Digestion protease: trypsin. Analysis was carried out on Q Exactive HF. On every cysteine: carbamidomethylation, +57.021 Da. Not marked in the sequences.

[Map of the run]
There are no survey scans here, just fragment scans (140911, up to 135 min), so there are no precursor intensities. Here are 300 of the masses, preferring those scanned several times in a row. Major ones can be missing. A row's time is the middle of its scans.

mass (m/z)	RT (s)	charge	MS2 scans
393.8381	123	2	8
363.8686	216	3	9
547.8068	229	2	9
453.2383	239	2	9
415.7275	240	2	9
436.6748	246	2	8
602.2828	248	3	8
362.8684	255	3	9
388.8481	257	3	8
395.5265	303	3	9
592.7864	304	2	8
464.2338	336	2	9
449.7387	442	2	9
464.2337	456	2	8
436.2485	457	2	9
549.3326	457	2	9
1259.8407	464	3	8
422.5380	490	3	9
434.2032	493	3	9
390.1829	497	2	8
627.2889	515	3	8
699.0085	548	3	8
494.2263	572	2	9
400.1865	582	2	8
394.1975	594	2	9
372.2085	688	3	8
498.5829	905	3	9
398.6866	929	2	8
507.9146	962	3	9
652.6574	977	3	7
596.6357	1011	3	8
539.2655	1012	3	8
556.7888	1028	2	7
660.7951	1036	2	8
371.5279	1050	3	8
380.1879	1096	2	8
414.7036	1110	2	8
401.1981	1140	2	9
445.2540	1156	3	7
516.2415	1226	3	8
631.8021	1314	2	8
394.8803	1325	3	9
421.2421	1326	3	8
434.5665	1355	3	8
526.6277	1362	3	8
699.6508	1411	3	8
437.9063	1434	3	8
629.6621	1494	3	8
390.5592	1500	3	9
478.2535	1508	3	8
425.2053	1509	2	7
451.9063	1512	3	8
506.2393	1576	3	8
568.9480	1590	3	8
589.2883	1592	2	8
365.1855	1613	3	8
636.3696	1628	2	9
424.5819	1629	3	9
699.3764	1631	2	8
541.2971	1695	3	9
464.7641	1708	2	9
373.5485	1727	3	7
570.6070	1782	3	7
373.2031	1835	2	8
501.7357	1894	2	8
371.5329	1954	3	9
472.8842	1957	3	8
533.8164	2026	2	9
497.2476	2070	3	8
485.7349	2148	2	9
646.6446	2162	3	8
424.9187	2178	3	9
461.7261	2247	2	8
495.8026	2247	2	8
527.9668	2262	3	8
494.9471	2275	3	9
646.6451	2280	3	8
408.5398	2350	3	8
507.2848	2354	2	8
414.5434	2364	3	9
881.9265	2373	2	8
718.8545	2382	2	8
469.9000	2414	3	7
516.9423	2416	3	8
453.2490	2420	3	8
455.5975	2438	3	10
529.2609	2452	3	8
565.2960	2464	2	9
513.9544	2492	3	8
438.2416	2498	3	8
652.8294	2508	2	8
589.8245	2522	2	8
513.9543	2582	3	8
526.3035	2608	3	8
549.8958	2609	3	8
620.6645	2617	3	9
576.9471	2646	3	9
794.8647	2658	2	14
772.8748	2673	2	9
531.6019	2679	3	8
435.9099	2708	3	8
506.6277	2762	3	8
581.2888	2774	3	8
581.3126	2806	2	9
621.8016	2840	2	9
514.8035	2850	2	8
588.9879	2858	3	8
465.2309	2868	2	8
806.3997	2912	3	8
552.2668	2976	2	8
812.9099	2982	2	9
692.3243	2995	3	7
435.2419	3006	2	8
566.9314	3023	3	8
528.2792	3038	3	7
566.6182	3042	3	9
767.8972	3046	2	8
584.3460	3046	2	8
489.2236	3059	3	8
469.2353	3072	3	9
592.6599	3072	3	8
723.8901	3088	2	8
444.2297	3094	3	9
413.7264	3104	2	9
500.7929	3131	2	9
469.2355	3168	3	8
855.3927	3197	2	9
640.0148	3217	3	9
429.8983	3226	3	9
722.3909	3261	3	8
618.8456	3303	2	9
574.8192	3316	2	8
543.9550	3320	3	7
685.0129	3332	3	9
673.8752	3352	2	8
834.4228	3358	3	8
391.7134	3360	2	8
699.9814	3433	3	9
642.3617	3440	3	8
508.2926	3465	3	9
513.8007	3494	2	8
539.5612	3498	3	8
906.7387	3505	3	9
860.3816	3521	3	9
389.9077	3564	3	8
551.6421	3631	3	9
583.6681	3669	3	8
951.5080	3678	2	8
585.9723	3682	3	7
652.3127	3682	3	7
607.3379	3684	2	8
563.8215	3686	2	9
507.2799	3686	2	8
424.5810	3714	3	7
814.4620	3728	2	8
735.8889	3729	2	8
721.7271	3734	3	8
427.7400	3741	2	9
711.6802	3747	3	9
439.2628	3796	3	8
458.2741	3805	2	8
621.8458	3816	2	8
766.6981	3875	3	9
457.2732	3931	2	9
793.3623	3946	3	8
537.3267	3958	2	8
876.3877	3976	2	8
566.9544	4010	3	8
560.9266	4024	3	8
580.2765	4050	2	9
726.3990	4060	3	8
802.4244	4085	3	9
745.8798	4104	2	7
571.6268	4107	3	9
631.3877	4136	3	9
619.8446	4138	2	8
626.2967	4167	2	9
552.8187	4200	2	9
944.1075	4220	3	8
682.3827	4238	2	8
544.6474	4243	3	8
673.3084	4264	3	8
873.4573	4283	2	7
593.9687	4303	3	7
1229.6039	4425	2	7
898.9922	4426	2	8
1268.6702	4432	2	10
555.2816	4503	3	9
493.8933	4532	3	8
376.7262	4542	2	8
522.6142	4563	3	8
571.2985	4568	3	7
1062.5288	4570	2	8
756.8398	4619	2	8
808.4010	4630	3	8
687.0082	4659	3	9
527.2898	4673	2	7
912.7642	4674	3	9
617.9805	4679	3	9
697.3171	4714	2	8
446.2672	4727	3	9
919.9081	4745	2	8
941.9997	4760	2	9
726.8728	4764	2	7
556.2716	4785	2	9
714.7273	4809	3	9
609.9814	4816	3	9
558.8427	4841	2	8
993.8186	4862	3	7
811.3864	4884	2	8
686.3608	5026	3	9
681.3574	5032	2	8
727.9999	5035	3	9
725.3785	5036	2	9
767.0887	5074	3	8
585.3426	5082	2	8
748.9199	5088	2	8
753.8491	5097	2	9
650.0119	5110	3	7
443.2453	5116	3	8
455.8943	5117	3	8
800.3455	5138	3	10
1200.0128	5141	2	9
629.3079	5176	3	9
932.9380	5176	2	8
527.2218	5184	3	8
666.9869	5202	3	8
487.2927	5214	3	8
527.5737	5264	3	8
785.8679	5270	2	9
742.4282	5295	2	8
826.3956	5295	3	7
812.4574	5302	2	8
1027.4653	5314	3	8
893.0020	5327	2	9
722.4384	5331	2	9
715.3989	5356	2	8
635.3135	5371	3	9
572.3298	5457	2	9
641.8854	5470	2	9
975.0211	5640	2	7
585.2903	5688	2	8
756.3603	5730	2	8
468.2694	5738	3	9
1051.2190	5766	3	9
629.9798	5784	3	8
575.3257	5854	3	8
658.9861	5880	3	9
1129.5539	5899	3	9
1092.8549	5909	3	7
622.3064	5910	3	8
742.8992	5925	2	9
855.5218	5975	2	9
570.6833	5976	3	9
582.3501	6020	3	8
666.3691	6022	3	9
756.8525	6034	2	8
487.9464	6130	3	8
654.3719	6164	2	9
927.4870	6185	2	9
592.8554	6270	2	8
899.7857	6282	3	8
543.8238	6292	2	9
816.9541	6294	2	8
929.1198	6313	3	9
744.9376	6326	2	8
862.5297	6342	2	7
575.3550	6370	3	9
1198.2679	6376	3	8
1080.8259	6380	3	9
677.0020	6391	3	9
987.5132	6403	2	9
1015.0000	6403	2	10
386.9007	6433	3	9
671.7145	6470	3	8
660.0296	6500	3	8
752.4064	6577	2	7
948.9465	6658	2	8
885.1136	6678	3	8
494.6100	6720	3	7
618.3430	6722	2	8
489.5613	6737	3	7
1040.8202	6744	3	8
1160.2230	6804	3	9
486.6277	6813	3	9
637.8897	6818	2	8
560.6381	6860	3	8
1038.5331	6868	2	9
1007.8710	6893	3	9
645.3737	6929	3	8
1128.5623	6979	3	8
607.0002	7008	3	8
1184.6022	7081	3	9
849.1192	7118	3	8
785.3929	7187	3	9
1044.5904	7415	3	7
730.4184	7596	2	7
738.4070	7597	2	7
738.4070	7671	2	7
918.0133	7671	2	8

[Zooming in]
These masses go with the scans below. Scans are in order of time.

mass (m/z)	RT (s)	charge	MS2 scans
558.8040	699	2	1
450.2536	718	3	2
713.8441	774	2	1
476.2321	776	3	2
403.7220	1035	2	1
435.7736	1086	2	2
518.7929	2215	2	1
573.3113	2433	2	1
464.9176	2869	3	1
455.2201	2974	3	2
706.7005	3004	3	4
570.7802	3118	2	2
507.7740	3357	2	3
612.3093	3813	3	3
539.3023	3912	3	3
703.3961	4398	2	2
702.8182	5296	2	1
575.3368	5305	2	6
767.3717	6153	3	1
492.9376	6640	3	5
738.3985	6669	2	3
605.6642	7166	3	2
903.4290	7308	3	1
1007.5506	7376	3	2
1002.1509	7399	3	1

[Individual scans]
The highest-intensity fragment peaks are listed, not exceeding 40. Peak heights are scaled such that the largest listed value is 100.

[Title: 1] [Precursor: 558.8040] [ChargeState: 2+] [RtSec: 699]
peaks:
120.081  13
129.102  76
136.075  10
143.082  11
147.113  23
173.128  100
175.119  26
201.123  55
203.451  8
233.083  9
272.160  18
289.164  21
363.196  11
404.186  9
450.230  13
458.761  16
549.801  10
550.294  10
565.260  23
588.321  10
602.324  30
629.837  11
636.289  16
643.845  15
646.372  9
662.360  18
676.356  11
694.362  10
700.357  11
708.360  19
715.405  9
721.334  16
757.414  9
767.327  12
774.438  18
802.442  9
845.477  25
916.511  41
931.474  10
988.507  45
Labelled peaks: 175.119 is y1, 289.164 is y3, 404.186 is y4, 602.324 is y6, 715.405 is y7, 802.442 is y8, 931.474 is y9, 988.507 is y10, 549.801 is parent-H2O++, 550.294 is parent-NH3++
Candidate sequences: {"KGESIVVDGGR": 0.99}
Probably mixed in: SLAAQEEKIK [z=2] - 147.113 is y1, 201.123 is b2, 272.160 is b3, 646.372 is y5, 774.438 is y6, 845.477 is y7, 916.511 is y8

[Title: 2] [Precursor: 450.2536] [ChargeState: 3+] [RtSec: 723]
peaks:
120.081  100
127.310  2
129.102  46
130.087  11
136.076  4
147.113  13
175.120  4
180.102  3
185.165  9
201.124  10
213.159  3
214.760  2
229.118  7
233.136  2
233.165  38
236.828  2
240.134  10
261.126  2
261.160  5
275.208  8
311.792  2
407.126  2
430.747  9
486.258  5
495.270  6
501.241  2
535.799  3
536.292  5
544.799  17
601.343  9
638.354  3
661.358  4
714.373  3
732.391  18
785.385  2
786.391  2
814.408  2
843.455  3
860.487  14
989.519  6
Labelled peaks: 147.113 is y1, 275.208 is y2, 661.358 is y5, 732.391 is y6, 860.487 is y7, 430.747 is y7++, 989.519 is y8, 495.270 is y8++, 544.799 is y9++, 601.343 is y10++, 261.160 is b2, 129.102 is y1-H2O, 130.087 is y1-NH3, 714.373 is y6-H2O, 843.455 is y7-NH3, 486.258 is y8-H2O++, 535.799 is y9-H2O++, 536.292 is y9-NH3++, 233.165 is a2, 185.165 is internal LV-CO, 201.124 is internal VE-CO, 213.159 is internal LV, 229.118 is internal VE, 120.081 is immonium F
Candidate sequences: {"FLVEKAEQEKK": 0.99}

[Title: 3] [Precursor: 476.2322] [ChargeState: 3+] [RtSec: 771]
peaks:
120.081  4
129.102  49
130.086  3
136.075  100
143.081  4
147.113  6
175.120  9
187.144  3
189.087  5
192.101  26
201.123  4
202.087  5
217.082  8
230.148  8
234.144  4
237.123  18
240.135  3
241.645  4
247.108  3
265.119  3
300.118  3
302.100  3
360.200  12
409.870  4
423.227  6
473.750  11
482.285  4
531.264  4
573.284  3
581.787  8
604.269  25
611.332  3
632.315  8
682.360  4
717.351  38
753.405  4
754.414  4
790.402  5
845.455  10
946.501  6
Labelled peaks: 175.120 is y1, 360.200 is y3, 604.269 is y5, 717.351 is y6, 845.455 is y7, 423.227 is y7++, 946.501 is y8, 473.750 is y8++, 531.264 is y9++, 581.787 is y10++, 632.315 is y11++, 265.119 is b2, 573.284 is y10-NH3++, 247.108 is b2-H2O, 237.123 is a2, 189.087 is internal TD-CO, 217.082 is internal TD, 230.148 is internal TK, 136.075 is immonium Y
Candidate sequences: {"YTTDTKIEDNAR": 0.99}

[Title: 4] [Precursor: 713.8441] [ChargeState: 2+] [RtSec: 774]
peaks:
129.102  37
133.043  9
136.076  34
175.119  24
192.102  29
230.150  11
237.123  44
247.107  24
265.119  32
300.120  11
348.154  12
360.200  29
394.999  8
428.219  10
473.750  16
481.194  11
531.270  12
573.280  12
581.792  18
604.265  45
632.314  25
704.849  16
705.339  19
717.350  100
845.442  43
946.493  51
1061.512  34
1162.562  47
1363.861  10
Same neutral mass as scan 3, in a different charge state and at about the same time. The peaks in common include that scan's y5, y6, y7, y8, y8++, y9++, y10++ and y11++.
Labelled peaks: 175.119 is y1, 360.200 is y3, 604.265 is y5, 717.350 is y6, 845.442 is y7, 946.493 is y8, 473.750 is y8++, 1061.512 is y9, 531.270 is y9++, 1162.562 is y10, 581.792 is y10++, 632.314 is y11++, 265.119 is b2, 481.194 is b4, 573.280 is y10-NH3++, 247.107 is b2-H2O, 348.154 is b3-H2O, 237.123 is a2, 704.849 is parent-H2O++, 705.339 is parent-NH3++, 230.150 is internal TK, 136.076 is immonium Y
Candidate sequences: {"YTTDTKIEDNAR": 0.99}

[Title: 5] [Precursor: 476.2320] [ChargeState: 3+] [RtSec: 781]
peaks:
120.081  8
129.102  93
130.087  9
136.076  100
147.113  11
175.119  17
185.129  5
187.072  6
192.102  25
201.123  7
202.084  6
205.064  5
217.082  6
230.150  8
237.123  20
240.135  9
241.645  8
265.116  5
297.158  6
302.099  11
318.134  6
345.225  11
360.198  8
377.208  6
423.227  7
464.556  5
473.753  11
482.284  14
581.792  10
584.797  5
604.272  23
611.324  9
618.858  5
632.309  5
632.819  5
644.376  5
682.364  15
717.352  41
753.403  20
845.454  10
Same neutral mass as scan 4, in a different charge state and at about the same time. Shared peaks include that scan's y1, y3, y5, y6, y7, y8++, y10++ and y11++.
Labelled peaks: 175.119 is y1, 360.198 is y3, 604.272 is y5, 717.352 is y6, 845.454 is y7, 423.227 is y7++, 473.753 is y8++, 581.792 is y10++, 632.309 is y11++, 265.116 is b2, 237.123 is a2, 217.082 is internal TD, 230.150 is internal TK, 136.076 is immonium Y
Candidate sequences: {"YTTDTKIEDNAR": 0.99}
Probably mixed in: EKGEDIAAEHGIR [z=3] - 345.225 is y3, 482.284 is y4, 611.324 is y5, 682.364 is y6, 753.403 is y7

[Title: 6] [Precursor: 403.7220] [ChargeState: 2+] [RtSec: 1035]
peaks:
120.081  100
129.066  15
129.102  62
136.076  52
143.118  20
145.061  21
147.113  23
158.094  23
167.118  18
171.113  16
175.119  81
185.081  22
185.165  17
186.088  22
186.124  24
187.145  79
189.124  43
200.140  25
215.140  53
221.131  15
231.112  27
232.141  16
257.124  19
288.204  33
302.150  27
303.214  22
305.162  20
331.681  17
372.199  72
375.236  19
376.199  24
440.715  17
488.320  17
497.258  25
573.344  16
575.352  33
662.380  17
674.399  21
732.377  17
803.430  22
Labelled peaks: 175.119 is y1, 288.204 is y2, 375.236 is y3, 488.320 is y4, 575.352 is y5, 662.380 is y6, 145.061 is b2, 158.094 is y1-NH3
Candidate sequences: {"SGSSLSLR": 0.95}

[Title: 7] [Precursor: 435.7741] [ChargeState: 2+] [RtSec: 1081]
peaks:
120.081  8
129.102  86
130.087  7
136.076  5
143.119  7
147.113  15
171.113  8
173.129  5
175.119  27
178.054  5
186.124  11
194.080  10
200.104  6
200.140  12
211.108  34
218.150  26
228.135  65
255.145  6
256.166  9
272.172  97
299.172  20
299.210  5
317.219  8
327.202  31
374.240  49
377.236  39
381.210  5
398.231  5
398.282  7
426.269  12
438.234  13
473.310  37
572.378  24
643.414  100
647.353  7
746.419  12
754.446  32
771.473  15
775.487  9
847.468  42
Labelled peaks: 147.113 is y1, 218.150 is y2, 317.219 is y3, 374.240 is y4, 473.310 is y5, 572.378 is y6, 643.414 is y7, 771.473 is y8, 228.135 is b2, 299.172 is b3, 129.102 is y1-H2O, 130.087 is y1-NH3, 299.210 is y3-H2O, 754.446 is y8-NH3, 211.108 is b2-NH3, 381.210 is b4-NH3, 200.140 is a2, 143.119 is internal AV-CO, 171.113 is internal AV, 200.104 is internal QA, 256.166 is internal VVG, 327.202 is internal AVVG
Candidate sequences: {"VQAVVGVAK": 0.99}

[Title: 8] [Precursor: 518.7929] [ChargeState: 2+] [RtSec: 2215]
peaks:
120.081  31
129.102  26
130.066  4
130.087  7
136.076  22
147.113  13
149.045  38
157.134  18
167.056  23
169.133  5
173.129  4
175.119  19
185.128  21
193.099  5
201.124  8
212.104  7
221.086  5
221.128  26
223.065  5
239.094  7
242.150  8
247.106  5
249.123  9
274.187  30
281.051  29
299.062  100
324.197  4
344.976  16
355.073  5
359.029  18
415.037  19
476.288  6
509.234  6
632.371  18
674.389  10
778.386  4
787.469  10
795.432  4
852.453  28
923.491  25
Labelled peaks: 175.119 is y1, 476.288 is y4, 632.371 is y6, 795.432 is y7, 852.453 is y8, 923.491 is y9, 185.128 is b2, 242.150 is b3, 157.134 is a2, 136.076 is immonium Y
Candidate sequences: {"IAGYGVTVTR": 0.99}

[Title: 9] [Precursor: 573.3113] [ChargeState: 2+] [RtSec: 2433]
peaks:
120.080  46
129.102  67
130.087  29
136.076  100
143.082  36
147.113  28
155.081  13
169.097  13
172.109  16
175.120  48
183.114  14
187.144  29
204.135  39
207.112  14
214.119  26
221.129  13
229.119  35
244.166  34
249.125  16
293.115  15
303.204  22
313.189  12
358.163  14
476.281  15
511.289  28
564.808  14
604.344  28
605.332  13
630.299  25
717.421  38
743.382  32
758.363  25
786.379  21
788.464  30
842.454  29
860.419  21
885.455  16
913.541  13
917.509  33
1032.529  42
Labelled peaks: 175.120 is y1, 476.281 is y4, 604.344 is y5, 717.421 is y6, 788.464 is y7, 917.509 is y8, 1032.529 is y9, 229.119 is b2, 358.163 is b3, 564.808 is parent-NH3++, 313.189 is internal AIQ
Candidate sequences: {"IDEAIQSTLR": 0.99}

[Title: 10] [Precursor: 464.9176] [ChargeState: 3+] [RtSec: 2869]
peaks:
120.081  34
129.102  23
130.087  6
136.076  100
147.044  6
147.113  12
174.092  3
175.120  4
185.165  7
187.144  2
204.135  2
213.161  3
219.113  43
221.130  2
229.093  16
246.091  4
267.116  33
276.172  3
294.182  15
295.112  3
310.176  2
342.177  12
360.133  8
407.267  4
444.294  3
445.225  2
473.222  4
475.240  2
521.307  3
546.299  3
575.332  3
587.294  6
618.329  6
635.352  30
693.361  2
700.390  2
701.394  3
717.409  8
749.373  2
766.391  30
Labelled peaks: none
Candidate sequences: none found

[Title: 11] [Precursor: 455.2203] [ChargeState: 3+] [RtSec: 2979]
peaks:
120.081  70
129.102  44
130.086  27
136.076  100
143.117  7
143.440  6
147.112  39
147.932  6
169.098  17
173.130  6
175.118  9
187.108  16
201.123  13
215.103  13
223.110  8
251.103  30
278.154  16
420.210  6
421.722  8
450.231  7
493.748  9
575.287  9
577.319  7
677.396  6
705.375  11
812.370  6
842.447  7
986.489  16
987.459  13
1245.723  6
Labelled peaks: 147.112 is y1, 278.154 is y2, 577.319 is y4, 705.375 is y5, 842.447 is y6, 421.722 is y6++, 450.231 is y7++, 986.489 is y8, 493.748 is y8++, 575.287 is y9++, 215.103 is b2, 129.102 is y1-H2O, 130.086 is y1-NH3, 187.108 is a2, 223.110 is internal YS-CO, 251.103 is internal YS, 136.076 is immonium Y
Candidate sequences: {"VDYSGHQWLMK": 0.99}

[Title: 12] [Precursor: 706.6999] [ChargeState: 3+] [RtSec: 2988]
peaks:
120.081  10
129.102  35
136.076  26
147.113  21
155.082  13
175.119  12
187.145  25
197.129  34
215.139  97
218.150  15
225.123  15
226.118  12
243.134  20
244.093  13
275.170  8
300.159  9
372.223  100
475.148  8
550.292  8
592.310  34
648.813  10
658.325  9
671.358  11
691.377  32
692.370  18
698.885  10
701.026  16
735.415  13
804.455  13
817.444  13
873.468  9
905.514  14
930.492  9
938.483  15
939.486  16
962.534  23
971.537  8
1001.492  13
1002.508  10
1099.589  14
Labelled peaks: 147.113 is y1, 218.150 is y2, 275.170 is y3, 372.223 is y4, 592.310 is y6, 691.377 is y7, 804.455 is y8, 905.514 is y9, 962.534 is y10, 1099.589 is y11, 550.292 is y11++, 671.358 is y13++, 735.415 is y14++, 938.483 is y17++, 243.134 is b2, 129.102 is y1-H2O, 225.123 is b2-H2O, 1001.492 is b8-H2O, 648.813 is b11-H2O++, 215.139 is a2, 701.026 is parent-NH3+++, 155.082 is internal PG, 226.118 is internal PGA, 244.093 is internal EN, 136.076 is immonium Y
Candidate sequences: {"ELENYKLEHGTIVGYPGAK": 0.99}

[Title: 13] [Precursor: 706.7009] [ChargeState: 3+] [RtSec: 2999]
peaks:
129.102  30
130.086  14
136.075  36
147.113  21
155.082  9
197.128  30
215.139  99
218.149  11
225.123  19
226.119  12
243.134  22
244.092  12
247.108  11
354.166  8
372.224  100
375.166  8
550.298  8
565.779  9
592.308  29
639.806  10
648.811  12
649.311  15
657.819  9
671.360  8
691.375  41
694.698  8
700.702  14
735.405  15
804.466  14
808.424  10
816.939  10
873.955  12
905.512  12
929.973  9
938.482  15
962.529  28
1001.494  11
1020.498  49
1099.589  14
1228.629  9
The same precursor as scan 12 and at about the same time. Shared peaks include scan 12's y8, y9, y10, y11, y11++, y13++, y14++ and y17++.
Labelled peaks: 147.113 is y1, 218.149 is y2, 372.224 is y4, 592.308 is y6, 691.375 is y7, 804.466 is y8, 905.512 is y9, 962.529 is y10, 1099.589 is y11, 550.298 is y11++, 1228.629 is y12, 671.360 is y13++, 735.405 is y14++, 816.939 is y15++, 938.482 is y17++, 243.134 is b2, 657.819 is b11++, 129.102 is y1-H2O, 130.086 is y1-NH3, 808.424 is y15-NH3++, 929.973 is y17-NH3++, 225.123 is b2-H2O, 354.166 is b3-H2O, 1001.494 is b8-H2O, 648.811 is b11-H2O++, 649.311 is b11-NH3++, 215.139 is a2, 700.702 is parent-H2O+++, 155.082 is internal PG, 226.119 is internal PGA, 244.092 is internal EN, 375.166 is internal GYPG, 136.075 is immonium Y
Candidate sequences: {"ELENYKLEHGTIVGYPGAK": 0.99}

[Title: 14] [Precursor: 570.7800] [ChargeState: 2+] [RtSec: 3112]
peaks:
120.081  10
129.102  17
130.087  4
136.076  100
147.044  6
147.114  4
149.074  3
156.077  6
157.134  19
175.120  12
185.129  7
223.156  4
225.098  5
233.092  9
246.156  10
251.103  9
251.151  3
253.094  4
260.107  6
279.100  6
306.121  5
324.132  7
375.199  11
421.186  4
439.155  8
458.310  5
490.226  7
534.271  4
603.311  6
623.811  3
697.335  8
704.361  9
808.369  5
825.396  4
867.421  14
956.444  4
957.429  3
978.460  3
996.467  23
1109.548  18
Labelled peaks: 147.114 is y1, 421.186 is y3, 534.271 is y4, 697.335 is y5, 825.396 is y6, 956.444 is y7, 185.129 is b2, 129.102 is y1-H2O, 130.087 is y1-NH3, 808.369 is y6-NH3, 157.134 is a2, 260.107 is internal MQ, 136.076 is immonium Y
Candidate sequences: {"AIMQYLCNK": 0.99}

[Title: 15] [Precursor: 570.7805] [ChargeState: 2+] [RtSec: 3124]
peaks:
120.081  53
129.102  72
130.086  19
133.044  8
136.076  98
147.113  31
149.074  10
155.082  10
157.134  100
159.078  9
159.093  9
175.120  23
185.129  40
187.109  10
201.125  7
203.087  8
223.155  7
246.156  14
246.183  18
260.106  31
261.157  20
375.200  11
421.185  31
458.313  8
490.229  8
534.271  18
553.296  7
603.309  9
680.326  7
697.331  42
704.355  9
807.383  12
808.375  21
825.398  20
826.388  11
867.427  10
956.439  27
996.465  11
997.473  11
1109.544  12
Same precursor as scan 14 and at about the same time. The peaks in common include that scan's b2, y1, y3, y4, y5, y6 and y7.
Labelled peaks: 147.113 is y1, 261.157 is y2, 421.185 is y3, 534.271 is y4, 697.331 is y5, 825.398 is y6, 956.439 is y7, 185.129 is b2, 129.102 is y1-H2O, 130.086 is y1-NH3, 808.375 is y6-NH3, 157.134 is a2, 260.106 is internal MQ, 133.044 is immonium C(cam), 136.076 is immonium Y
Candidate sequences: {"AIMQYLCNK": 0.99}

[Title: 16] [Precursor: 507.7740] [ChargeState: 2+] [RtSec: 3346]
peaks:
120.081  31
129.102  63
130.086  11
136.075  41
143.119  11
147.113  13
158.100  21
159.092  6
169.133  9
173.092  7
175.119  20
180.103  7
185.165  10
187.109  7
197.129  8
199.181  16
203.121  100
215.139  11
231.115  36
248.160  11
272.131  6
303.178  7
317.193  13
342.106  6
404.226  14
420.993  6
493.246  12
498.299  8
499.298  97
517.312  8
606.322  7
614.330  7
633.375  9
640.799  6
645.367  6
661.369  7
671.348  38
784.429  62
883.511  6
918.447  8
Labelled peaks: 175.119 is y1, 499.298 is y4, 614.330 is y5, 671.348 is y6, 784.429 is y7, 883.511 is y8, 231.115 is b2, 272.131 is y2-NH3, 203.121 is a2
Candidate sequences: {"MVIGDPLNR": 0.99}

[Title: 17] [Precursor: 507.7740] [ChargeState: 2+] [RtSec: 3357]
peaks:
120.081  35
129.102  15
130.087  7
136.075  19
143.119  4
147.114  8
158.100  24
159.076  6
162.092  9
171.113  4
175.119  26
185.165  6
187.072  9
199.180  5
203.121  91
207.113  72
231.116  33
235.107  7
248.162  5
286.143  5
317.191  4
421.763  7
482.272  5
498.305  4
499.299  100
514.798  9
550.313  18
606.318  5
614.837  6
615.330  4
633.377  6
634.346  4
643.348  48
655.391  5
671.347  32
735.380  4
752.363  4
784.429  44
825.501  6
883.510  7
The same precursor as scan 16 and at about the same time. Recurring here: scan 16's b2, y1, y4, y6 and y7.
Labelled peaks: 175.119 is y1, 499.299 is y4, 671.347 is y6, 784.429 is y7, 231.116 is b2, 482.272 is y4-NH3, 203.121 is a2, 143.119 is internal IG-CO, 171.113 is internal IG
Candidate sequences: {"MVIGDPLNR": 0.99}

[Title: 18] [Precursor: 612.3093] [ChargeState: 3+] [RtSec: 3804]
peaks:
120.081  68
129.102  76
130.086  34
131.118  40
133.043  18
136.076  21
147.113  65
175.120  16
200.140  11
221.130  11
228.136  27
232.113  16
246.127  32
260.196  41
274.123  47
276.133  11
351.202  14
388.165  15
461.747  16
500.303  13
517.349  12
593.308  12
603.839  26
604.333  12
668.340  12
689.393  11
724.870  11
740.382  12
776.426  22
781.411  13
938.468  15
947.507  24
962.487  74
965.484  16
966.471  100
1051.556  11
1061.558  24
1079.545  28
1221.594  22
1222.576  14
Labelled peaks: 175.120 is y1, 517.349 is y4, 689.393 is y6, 776.426 is y7, 962.487 is y9, 1061.558 is y10, 1221.594 is y11, 724.870 is y13++, 781.411 is y14++, 274.123 is b2, 246.127 is a2, 388.165 is internal CLN, 133.043 is immonium C(cam)
Candidate sequences: {"LCLNICVGESGDKLTR": 0.99}

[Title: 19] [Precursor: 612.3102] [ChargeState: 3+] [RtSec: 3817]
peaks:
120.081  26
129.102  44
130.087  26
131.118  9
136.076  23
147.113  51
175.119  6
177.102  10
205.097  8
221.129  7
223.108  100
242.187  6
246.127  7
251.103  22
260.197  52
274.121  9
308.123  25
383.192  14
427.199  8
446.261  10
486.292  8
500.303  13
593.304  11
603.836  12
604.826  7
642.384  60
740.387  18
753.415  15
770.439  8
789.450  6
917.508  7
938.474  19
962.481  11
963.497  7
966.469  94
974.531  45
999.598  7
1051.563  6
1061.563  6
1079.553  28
The same precursor as scan 18 and at about the same time. Shared peaks include scan 18's b2, y1, y9 and y10.
Labelled peaks: 175.119 is y1, 962.481 is y9, 1061.563 is y10, 274.121 is b2, 246.127 is a2
Candidate sequences: {"LCLNICVGESGDKLTR": 0.90}

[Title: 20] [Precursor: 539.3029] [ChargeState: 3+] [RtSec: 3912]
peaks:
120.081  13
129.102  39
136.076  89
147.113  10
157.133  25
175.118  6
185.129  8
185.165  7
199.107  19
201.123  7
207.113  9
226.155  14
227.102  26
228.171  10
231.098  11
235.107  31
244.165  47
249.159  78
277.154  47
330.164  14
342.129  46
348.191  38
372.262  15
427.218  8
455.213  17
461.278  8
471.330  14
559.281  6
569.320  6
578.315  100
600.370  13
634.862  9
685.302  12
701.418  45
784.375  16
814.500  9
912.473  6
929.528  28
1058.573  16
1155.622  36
Labelled peaks: 147.113 is y1, 244.165 is y2, 372.262 is y3, 471.330 is y4, 600.370 is y5, 701.418 is y6, 814.500 is y7, 929.528 is y8, 1058.573 is y9, 1155.622 is y10, 578.315 is y10++, 634.862 is y11++, 277.154 is b2, 348.191 is b3, 461.278 is b4, 129.102 is y1-H2O, 226.155 is y2-H2O, 249.159 is a2, 157.133 is internal AL-CO, 185.129 is internal AL, 199.107 is internal PE-CO, 207.113 is internal YA-CO, 227.102 is internal PE, 228.171 is internal VK, 231.098 is internal TE, 235.107 is internal YA, 330.164 is internal DIT, 342.129 is internal PED, 455.213 is internal LPED, 685.302 is internal PEDITE, 136.076 is immonium Y
Candidate sequences: {"IYALPEDITEVKPK": 0.99}

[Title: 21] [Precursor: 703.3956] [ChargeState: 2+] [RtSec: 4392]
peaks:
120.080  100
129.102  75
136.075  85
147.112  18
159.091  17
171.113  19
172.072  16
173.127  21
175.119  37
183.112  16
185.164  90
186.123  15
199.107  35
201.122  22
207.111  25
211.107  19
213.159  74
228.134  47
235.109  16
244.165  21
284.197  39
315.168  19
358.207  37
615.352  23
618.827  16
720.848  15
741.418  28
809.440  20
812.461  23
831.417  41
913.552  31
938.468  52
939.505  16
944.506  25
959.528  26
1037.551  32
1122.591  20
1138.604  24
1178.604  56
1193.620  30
Labelled peaks: 147.112 is y1, 244.165 is y2, 358.207 is y3, 741.418 is y7, 812.461 is y8, 959.528 is y9, 1122.591 is y10, 1193.620 is y11, 213.159 is b2, 284.197 is b3, 129.102 is y1-H2O, 185.164 is a2, 171.113 is internal VA, 207.111 is internal AY-CO, 235.109 is internal AY, 120.080 is immonium F, 136.075 is immonium Y
Candidate sequences: {"VIAYFANVAVNPK": 0.99}

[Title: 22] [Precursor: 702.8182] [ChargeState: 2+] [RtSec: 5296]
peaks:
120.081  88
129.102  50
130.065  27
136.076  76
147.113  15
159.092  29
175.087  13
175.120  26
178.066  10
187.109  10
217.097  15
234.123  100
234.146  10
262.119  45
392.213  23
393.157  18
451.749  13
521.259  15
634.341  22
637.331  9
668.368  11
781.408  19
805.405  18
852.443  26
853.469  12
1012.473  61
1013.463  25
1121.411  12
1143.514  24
Labelled peaks: 147.113 is y1, 392.213 is y4, 521.259 is y5, 634.341 is y6, 781.408 is y7, 852.443 is y8, 1012.473 is y9, 1143.514 is y10, 262.119 is b2, 393.157 is b3, 129.102 is y1-H2O, 234.123 is a2, 120.081 is immonium F
Candidate sequences: {"NFMCAFLESSAK": 0.99}

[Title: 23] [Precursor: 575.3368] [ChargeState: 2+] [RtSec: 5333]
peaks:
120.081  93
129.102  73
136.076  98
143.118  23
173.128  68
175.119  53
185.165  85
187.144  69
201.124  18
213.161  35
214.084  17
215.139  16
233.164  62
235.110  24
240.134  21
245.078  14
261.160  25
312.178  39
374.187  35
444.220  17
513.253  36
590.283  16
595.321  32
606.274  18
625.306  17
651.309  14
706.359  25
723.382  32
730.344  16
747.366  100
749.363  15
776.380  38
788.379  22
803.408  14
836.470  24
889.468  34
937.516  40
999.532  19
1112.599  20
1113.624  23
Labelled peaks: none
Candidate sequences: unidentified

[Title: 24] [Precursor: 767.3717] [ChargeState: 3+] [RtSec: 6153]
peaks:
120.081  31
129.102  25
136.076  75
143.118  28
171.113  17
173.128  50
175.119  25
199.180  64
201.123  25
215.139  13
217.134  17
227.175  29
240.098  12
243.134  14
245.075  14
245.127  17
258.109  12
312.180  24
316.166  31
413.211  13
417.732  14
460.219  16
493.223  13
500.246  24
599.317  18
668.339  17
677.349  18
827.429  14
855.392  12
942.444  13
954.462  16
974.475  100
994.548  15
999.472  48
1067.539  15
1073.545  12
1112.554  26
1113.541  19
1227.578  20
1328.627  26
Labelled peaks: none
Candidate sequences: not identified

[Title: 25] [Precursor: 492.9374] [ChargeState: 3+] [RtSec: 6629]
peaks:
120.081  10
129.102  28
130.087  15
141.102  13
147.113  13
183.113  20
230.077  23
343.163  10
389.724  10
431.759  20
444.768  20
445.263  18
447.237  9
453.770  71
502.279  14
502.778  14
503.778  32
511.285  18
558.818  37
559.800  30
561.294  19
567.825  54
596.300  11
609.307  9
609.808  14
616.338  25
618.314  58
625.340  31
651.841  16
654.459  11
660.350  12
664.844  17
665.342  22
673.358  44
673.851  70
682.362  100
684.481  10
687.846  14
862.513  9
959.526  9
Labelled peaks: 147.113 is y1, 183.113 is y3++, 453.770 is y8++, 511.285 is y9++, 567.825 is y10++, 625.340 is y11++, 682.362 is y12++, 343.163 is b3, 129.102 is y1-H2O, 130.087 is y1-NH3, 444.768 is y8-H2O++, 445.263 is y8-NH3++, 502.279 is y9-H2O++, 558.818 is y10-H2O++, 616.338 is y11-H2O++, 673.358 is y12-H2O++, 673.851 is y12-NH3++, 230.077 is internal ND, 120.081 is immonium F, 502.778 is y9-H2O++ iso1
Candidate sequences: {"LNDLDTIDVIFAK": 0.70, "LTRSHGFEAFLAK": 0.05}

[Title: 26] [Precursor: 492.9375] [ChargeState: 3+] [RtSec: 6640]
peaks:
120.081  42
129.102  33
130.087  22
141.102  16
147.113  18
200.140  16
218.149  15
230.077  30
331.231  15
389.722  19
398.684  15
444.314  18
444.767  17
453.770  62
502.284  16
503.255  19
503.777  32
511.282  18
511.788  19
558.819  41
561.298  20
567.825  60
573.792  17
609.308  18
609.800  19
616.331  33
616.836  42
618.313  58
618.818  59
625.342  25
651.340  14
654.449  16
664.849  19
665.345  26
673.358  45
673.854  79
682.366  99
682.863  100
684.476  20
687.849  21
Labelled peaks: 147.113 is y1, 218.149 is y2, 453.770 is y8++, 511.282 is y9++, 567.825 is y10++, 625.342 is y11++, 682.366 is y12++, 129.102 is y1-H2O, 130.087 is y1-NH3, 444.767 is y8-H2O++, 502.284 is y9-H2O++, 558.819 is y10-H2O++, 616.331 is y11-H2O++, 673.358 is y12-H2O++, 673.854 is y12-NH3++, 200.140 is a2, 230.077 is internal ND, 120.081 is immonium F, 511.788 is y9++ iso1, 616.836 is y11-H2O++ iso1, 682.863 is y12++ iso1
Candidate sequences: {"LNDLDTIDVIFAK": 0.90}

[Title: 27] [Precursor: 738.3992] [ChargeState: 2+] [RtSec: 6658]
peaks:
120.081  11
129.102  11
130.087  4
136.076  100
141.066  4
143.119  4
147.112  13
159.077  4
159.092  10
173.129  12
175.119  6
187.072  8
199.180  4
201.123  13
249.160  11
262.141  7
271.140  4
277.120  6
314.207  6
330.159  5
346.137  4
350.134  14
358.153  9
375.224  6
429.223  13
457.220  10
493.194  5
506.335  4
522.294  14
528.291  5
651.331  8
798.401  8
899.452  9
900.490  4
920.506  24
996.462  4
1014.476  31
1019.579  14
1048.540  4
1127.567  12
Labelled peaks: 147.112 is y1, 506.335 is y4, 920.506 is y8, 1019.579 is y9, 271.140 is b4, 457.220 is b5, 130.087 is y1-NH3, 129.102 is a2, 429.223 is a5, 358.153 is internal GGGW, 120.081 is immonium F, 159.092 is immonium W
Candidate sequences: {"VGGGWVGLDEFLVK": 0.90}

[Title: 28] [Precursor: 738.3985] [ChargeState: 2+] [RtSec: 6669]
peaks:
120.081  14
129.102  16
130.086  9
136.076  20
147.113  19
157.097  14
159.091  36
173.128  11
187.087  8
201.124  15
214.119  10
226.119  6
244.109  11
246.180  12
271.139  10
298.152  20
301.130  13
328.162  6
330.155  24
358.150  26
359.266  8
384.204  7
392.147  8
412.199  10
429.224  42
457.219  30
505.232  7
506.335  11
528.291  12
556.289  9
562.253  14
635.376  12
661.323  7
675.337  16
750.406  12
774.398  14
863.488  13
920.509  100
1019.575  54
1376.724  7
The same precursor as scan 27 and at about the same time. Shared peaks include scan 27's b4, b5, y1, y4, y8 and y9.
Labelled peaks: 147.113 is y1, 246.180 is y2, 359.266 is y3, 506.335 is y4, 635.376 is y5, 750.406 is y6, 863.488 is y7, 920.509 is y8, 1019.575 is y9, 1376.724 is y13, 157.097 is b2, 214.119 is b3, 271.139 is b4, 457.219 is b5, 556.289 is b6, 130.086 is y1-NH3, 129.102 is a2, 429.224 is a5, 528.291 is a6, 244.109 is internal GW, 301.130 is internal GGW, 358.150 is internal GGGW, 392.147 is internal DEF, 505.232 is internal LDEF, 120.081 is immonium F, 159.091 is immonium W
Candidate sequences: {"VGGGWVGLDEFLVK": 0.99}

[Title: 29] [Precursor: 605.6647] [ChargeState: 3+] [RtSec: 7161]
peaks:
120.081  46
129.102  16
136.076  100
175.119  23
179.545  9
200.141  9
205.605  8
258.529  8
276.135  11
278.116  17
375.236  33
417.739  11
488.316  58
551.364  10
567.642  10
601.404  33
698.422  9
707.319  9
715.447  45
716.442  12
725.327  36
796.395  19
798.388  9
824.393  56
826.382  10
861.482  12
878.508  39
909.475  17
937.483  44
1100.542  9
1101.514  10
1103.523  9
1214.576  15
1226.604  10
Labelled peaks: 375.236 is y3, 488.316 is y4, 601.404 is y5, 715.447 is y6, 878.508 is y7, 725.327 is b5, 824.393 is b6, 937.483 is b7, 1100.542 is b8, 1214.576 is b9, 698.422 is y6-NH3, 861.482 is y7-NH3, 707.319 is b5-H2O, 796.395 is a6, 278.116 is internal YN, 120.081 is immonium F, 136.076 is immonium Y
Candidate sequences: {"EYRFEVIYNLLSVR(me)": 0.30}

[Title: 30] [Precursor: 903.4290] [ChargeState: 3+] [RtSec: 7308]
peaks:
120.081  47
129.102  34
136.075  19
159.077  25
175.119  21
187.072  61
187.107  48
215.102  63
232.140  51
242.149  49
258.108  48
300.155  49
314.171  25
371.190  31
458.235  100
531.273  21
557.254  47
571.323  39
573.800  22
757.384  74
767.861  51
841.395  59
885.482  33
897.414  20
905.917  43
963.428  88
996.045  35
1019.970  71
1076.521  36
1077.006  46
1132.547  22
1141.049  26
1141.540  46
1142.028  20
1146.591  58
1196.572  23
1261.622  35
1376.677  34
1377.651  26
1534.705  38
Labelled peaks: 175.119 is y1, 232.140 is y2, 458.235 is y4, 571.323 is y5, 757.384 is y7, 885.482 is y8, 1146.591 is y11, 573.800 is y11++, 1261.622 is y12, 1534.705 is y15, 767.861 is y15++, 841.395 is y16++, 905.917 is y17++, 963.428 is y18++, 1019.970 is y19++, 1076.521 is y20++, 1141.049 is y21++, 187.072 is b2, 300.155 is b3, 557.254 is b5, 159.077 is a2, 897.414 is parent-H2O+++, 242.149 is internal LQ, 258.108 is internal QE, 371.190 is internal LQE, 120.081 is immonium F
Candidate sequences: {"DALQELLDEFGTDDGGFKGELPEGR": 0.99}

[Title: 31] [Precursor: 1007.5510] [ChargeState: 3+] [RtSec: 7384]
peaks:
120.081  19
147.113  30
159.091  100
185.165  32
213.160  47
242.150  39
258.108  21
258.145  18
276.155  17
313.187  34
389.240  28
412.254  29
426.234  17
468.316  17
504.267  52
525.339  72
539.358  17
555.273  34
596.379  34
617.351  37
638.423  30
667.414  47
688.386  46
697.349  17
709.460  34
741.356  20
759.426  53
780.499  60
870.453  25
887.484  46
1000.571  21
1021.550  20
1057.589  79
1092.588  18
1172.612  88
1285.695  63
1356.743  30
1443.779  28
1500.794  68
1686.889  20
Labelled peaks: 147.113 is y1, 276.155 is y2, 389.240 is y3, 504.267 is y4, 617.351 is y5, 688.386 is y6, 759.426 is y7, 887.484 is y8, 1000.571 is y9, 1057.589 is y10, 1172.612 is y11, 1285.695 is y12, 1356.743 is y13, 1443.779 is y14, 1500.794 is y15, 1686.889 is y16, 213.160 is b2, 525.339 is b5, 638.423 is b6, 709.460 is b7, 780.499 is b8, 258.145 is y2-H2O, 870.453 is y8-NH3, 185.165 is a2, 242.150 is internal LQ, 258.108 is internal QE, 313.187 is internal LQA, 412.254 is internal VLQA, 426.234 is internal PSLQ, 555.273 is internal PSLQE, 741.356 is internal PSLQEW, 159.091 is immonium W
Candidate sequences: {"IVLQAIAAPSLQEWGSALDGLQAALDLEK": 0.99}

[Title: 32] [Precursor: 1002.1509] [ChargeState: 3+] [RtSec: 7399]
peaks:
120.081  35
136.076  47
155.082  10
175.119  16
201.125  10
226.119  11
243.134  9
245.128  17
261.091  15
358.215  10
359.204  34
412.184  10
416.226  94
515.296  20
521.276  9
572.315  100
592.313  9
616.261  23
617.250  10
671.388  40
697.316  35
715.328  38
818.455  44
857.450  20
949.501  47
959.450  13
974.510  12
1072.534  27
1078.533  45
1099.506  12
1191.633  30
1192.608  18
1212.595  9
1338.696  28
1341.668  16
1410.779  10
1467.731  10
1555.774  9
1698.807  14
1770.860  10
Labelled peaks: 175.119 is y1, 359.204 is y3, 416.226 is y4, 515.296 is y5, 572.315 is y6, 671.388 is y7, 818.455 is y8, 949.501 is y9, 1078.533 is y10, 1191.633 is y11, 1338.696 is y12, 1467.731 is y13, 1698.807 is y16, 616.261 is b7, 715.328 is b8, 959.450 is b10, 1072.534 is b11, 245.128 is y2-NH3, 155.082 is b2-H2O, 226.119 is b3-H2O, 412.184 is b5-H2O, 697.316 is b8-H2O, 243.134 is internal LE, 261.091 is internal EM, 358.215 is internal PFI, 521.276 is internal PFIY, 592.313 is internal PFIYA, 120.081 is immonium F, 136.076 is immonium Y
Candidate sequences: {"ATAGEADVPFIYASGSEFLEMFVGVGPSR": 0.99}

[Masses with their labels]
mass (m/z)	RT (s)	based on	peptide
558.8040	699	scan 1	KGESIVVDGGR
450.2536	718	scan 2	FLVEKAEQEKK
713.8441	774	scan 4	YTTDTKIEDNAR
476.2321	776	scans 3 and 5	YTTDTKIEDNAR
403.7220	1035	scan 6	SGSSLSLR
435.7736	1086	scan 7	VQAVVGVAK
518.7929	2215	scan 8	IAGYGVTVTR
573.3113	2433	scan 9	IDEAIQSTLR
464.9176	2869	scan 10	unassigned
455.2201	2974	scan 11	VDYSGHQWLMK
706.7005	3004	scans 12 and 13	ELENYKLEHGTIVGYPGAK
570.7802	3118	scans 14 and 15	AIMQYLCNK
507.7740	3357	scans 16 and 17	MVIGDPLNR
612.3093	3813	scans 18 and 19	LCLNICVGESGDKLTR
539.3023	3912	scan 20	IYALPEDITEVKPK
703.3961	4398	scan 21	VIAYFANVAVNPK
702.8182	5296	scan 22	NFMCAFLESSAK
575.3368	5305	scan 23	unassigned
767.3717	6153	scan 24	unassigned
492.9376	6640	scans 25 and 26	LNDLDTIDVIFAK
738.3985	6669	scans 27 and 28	VGGGWVGLDEFLVK
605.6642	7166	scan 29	EYRFEVIYNLLSVR(me) (only a guess)
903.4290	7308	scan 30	DALQELLDEFGTDDGGFKGELPEGR
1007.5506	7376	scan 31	IVLQAIAAPSLQEWGSALDGLQAALDLEK
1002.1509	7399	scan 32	ATAGEADVPFIYASGSEFLEMFVGVGPSR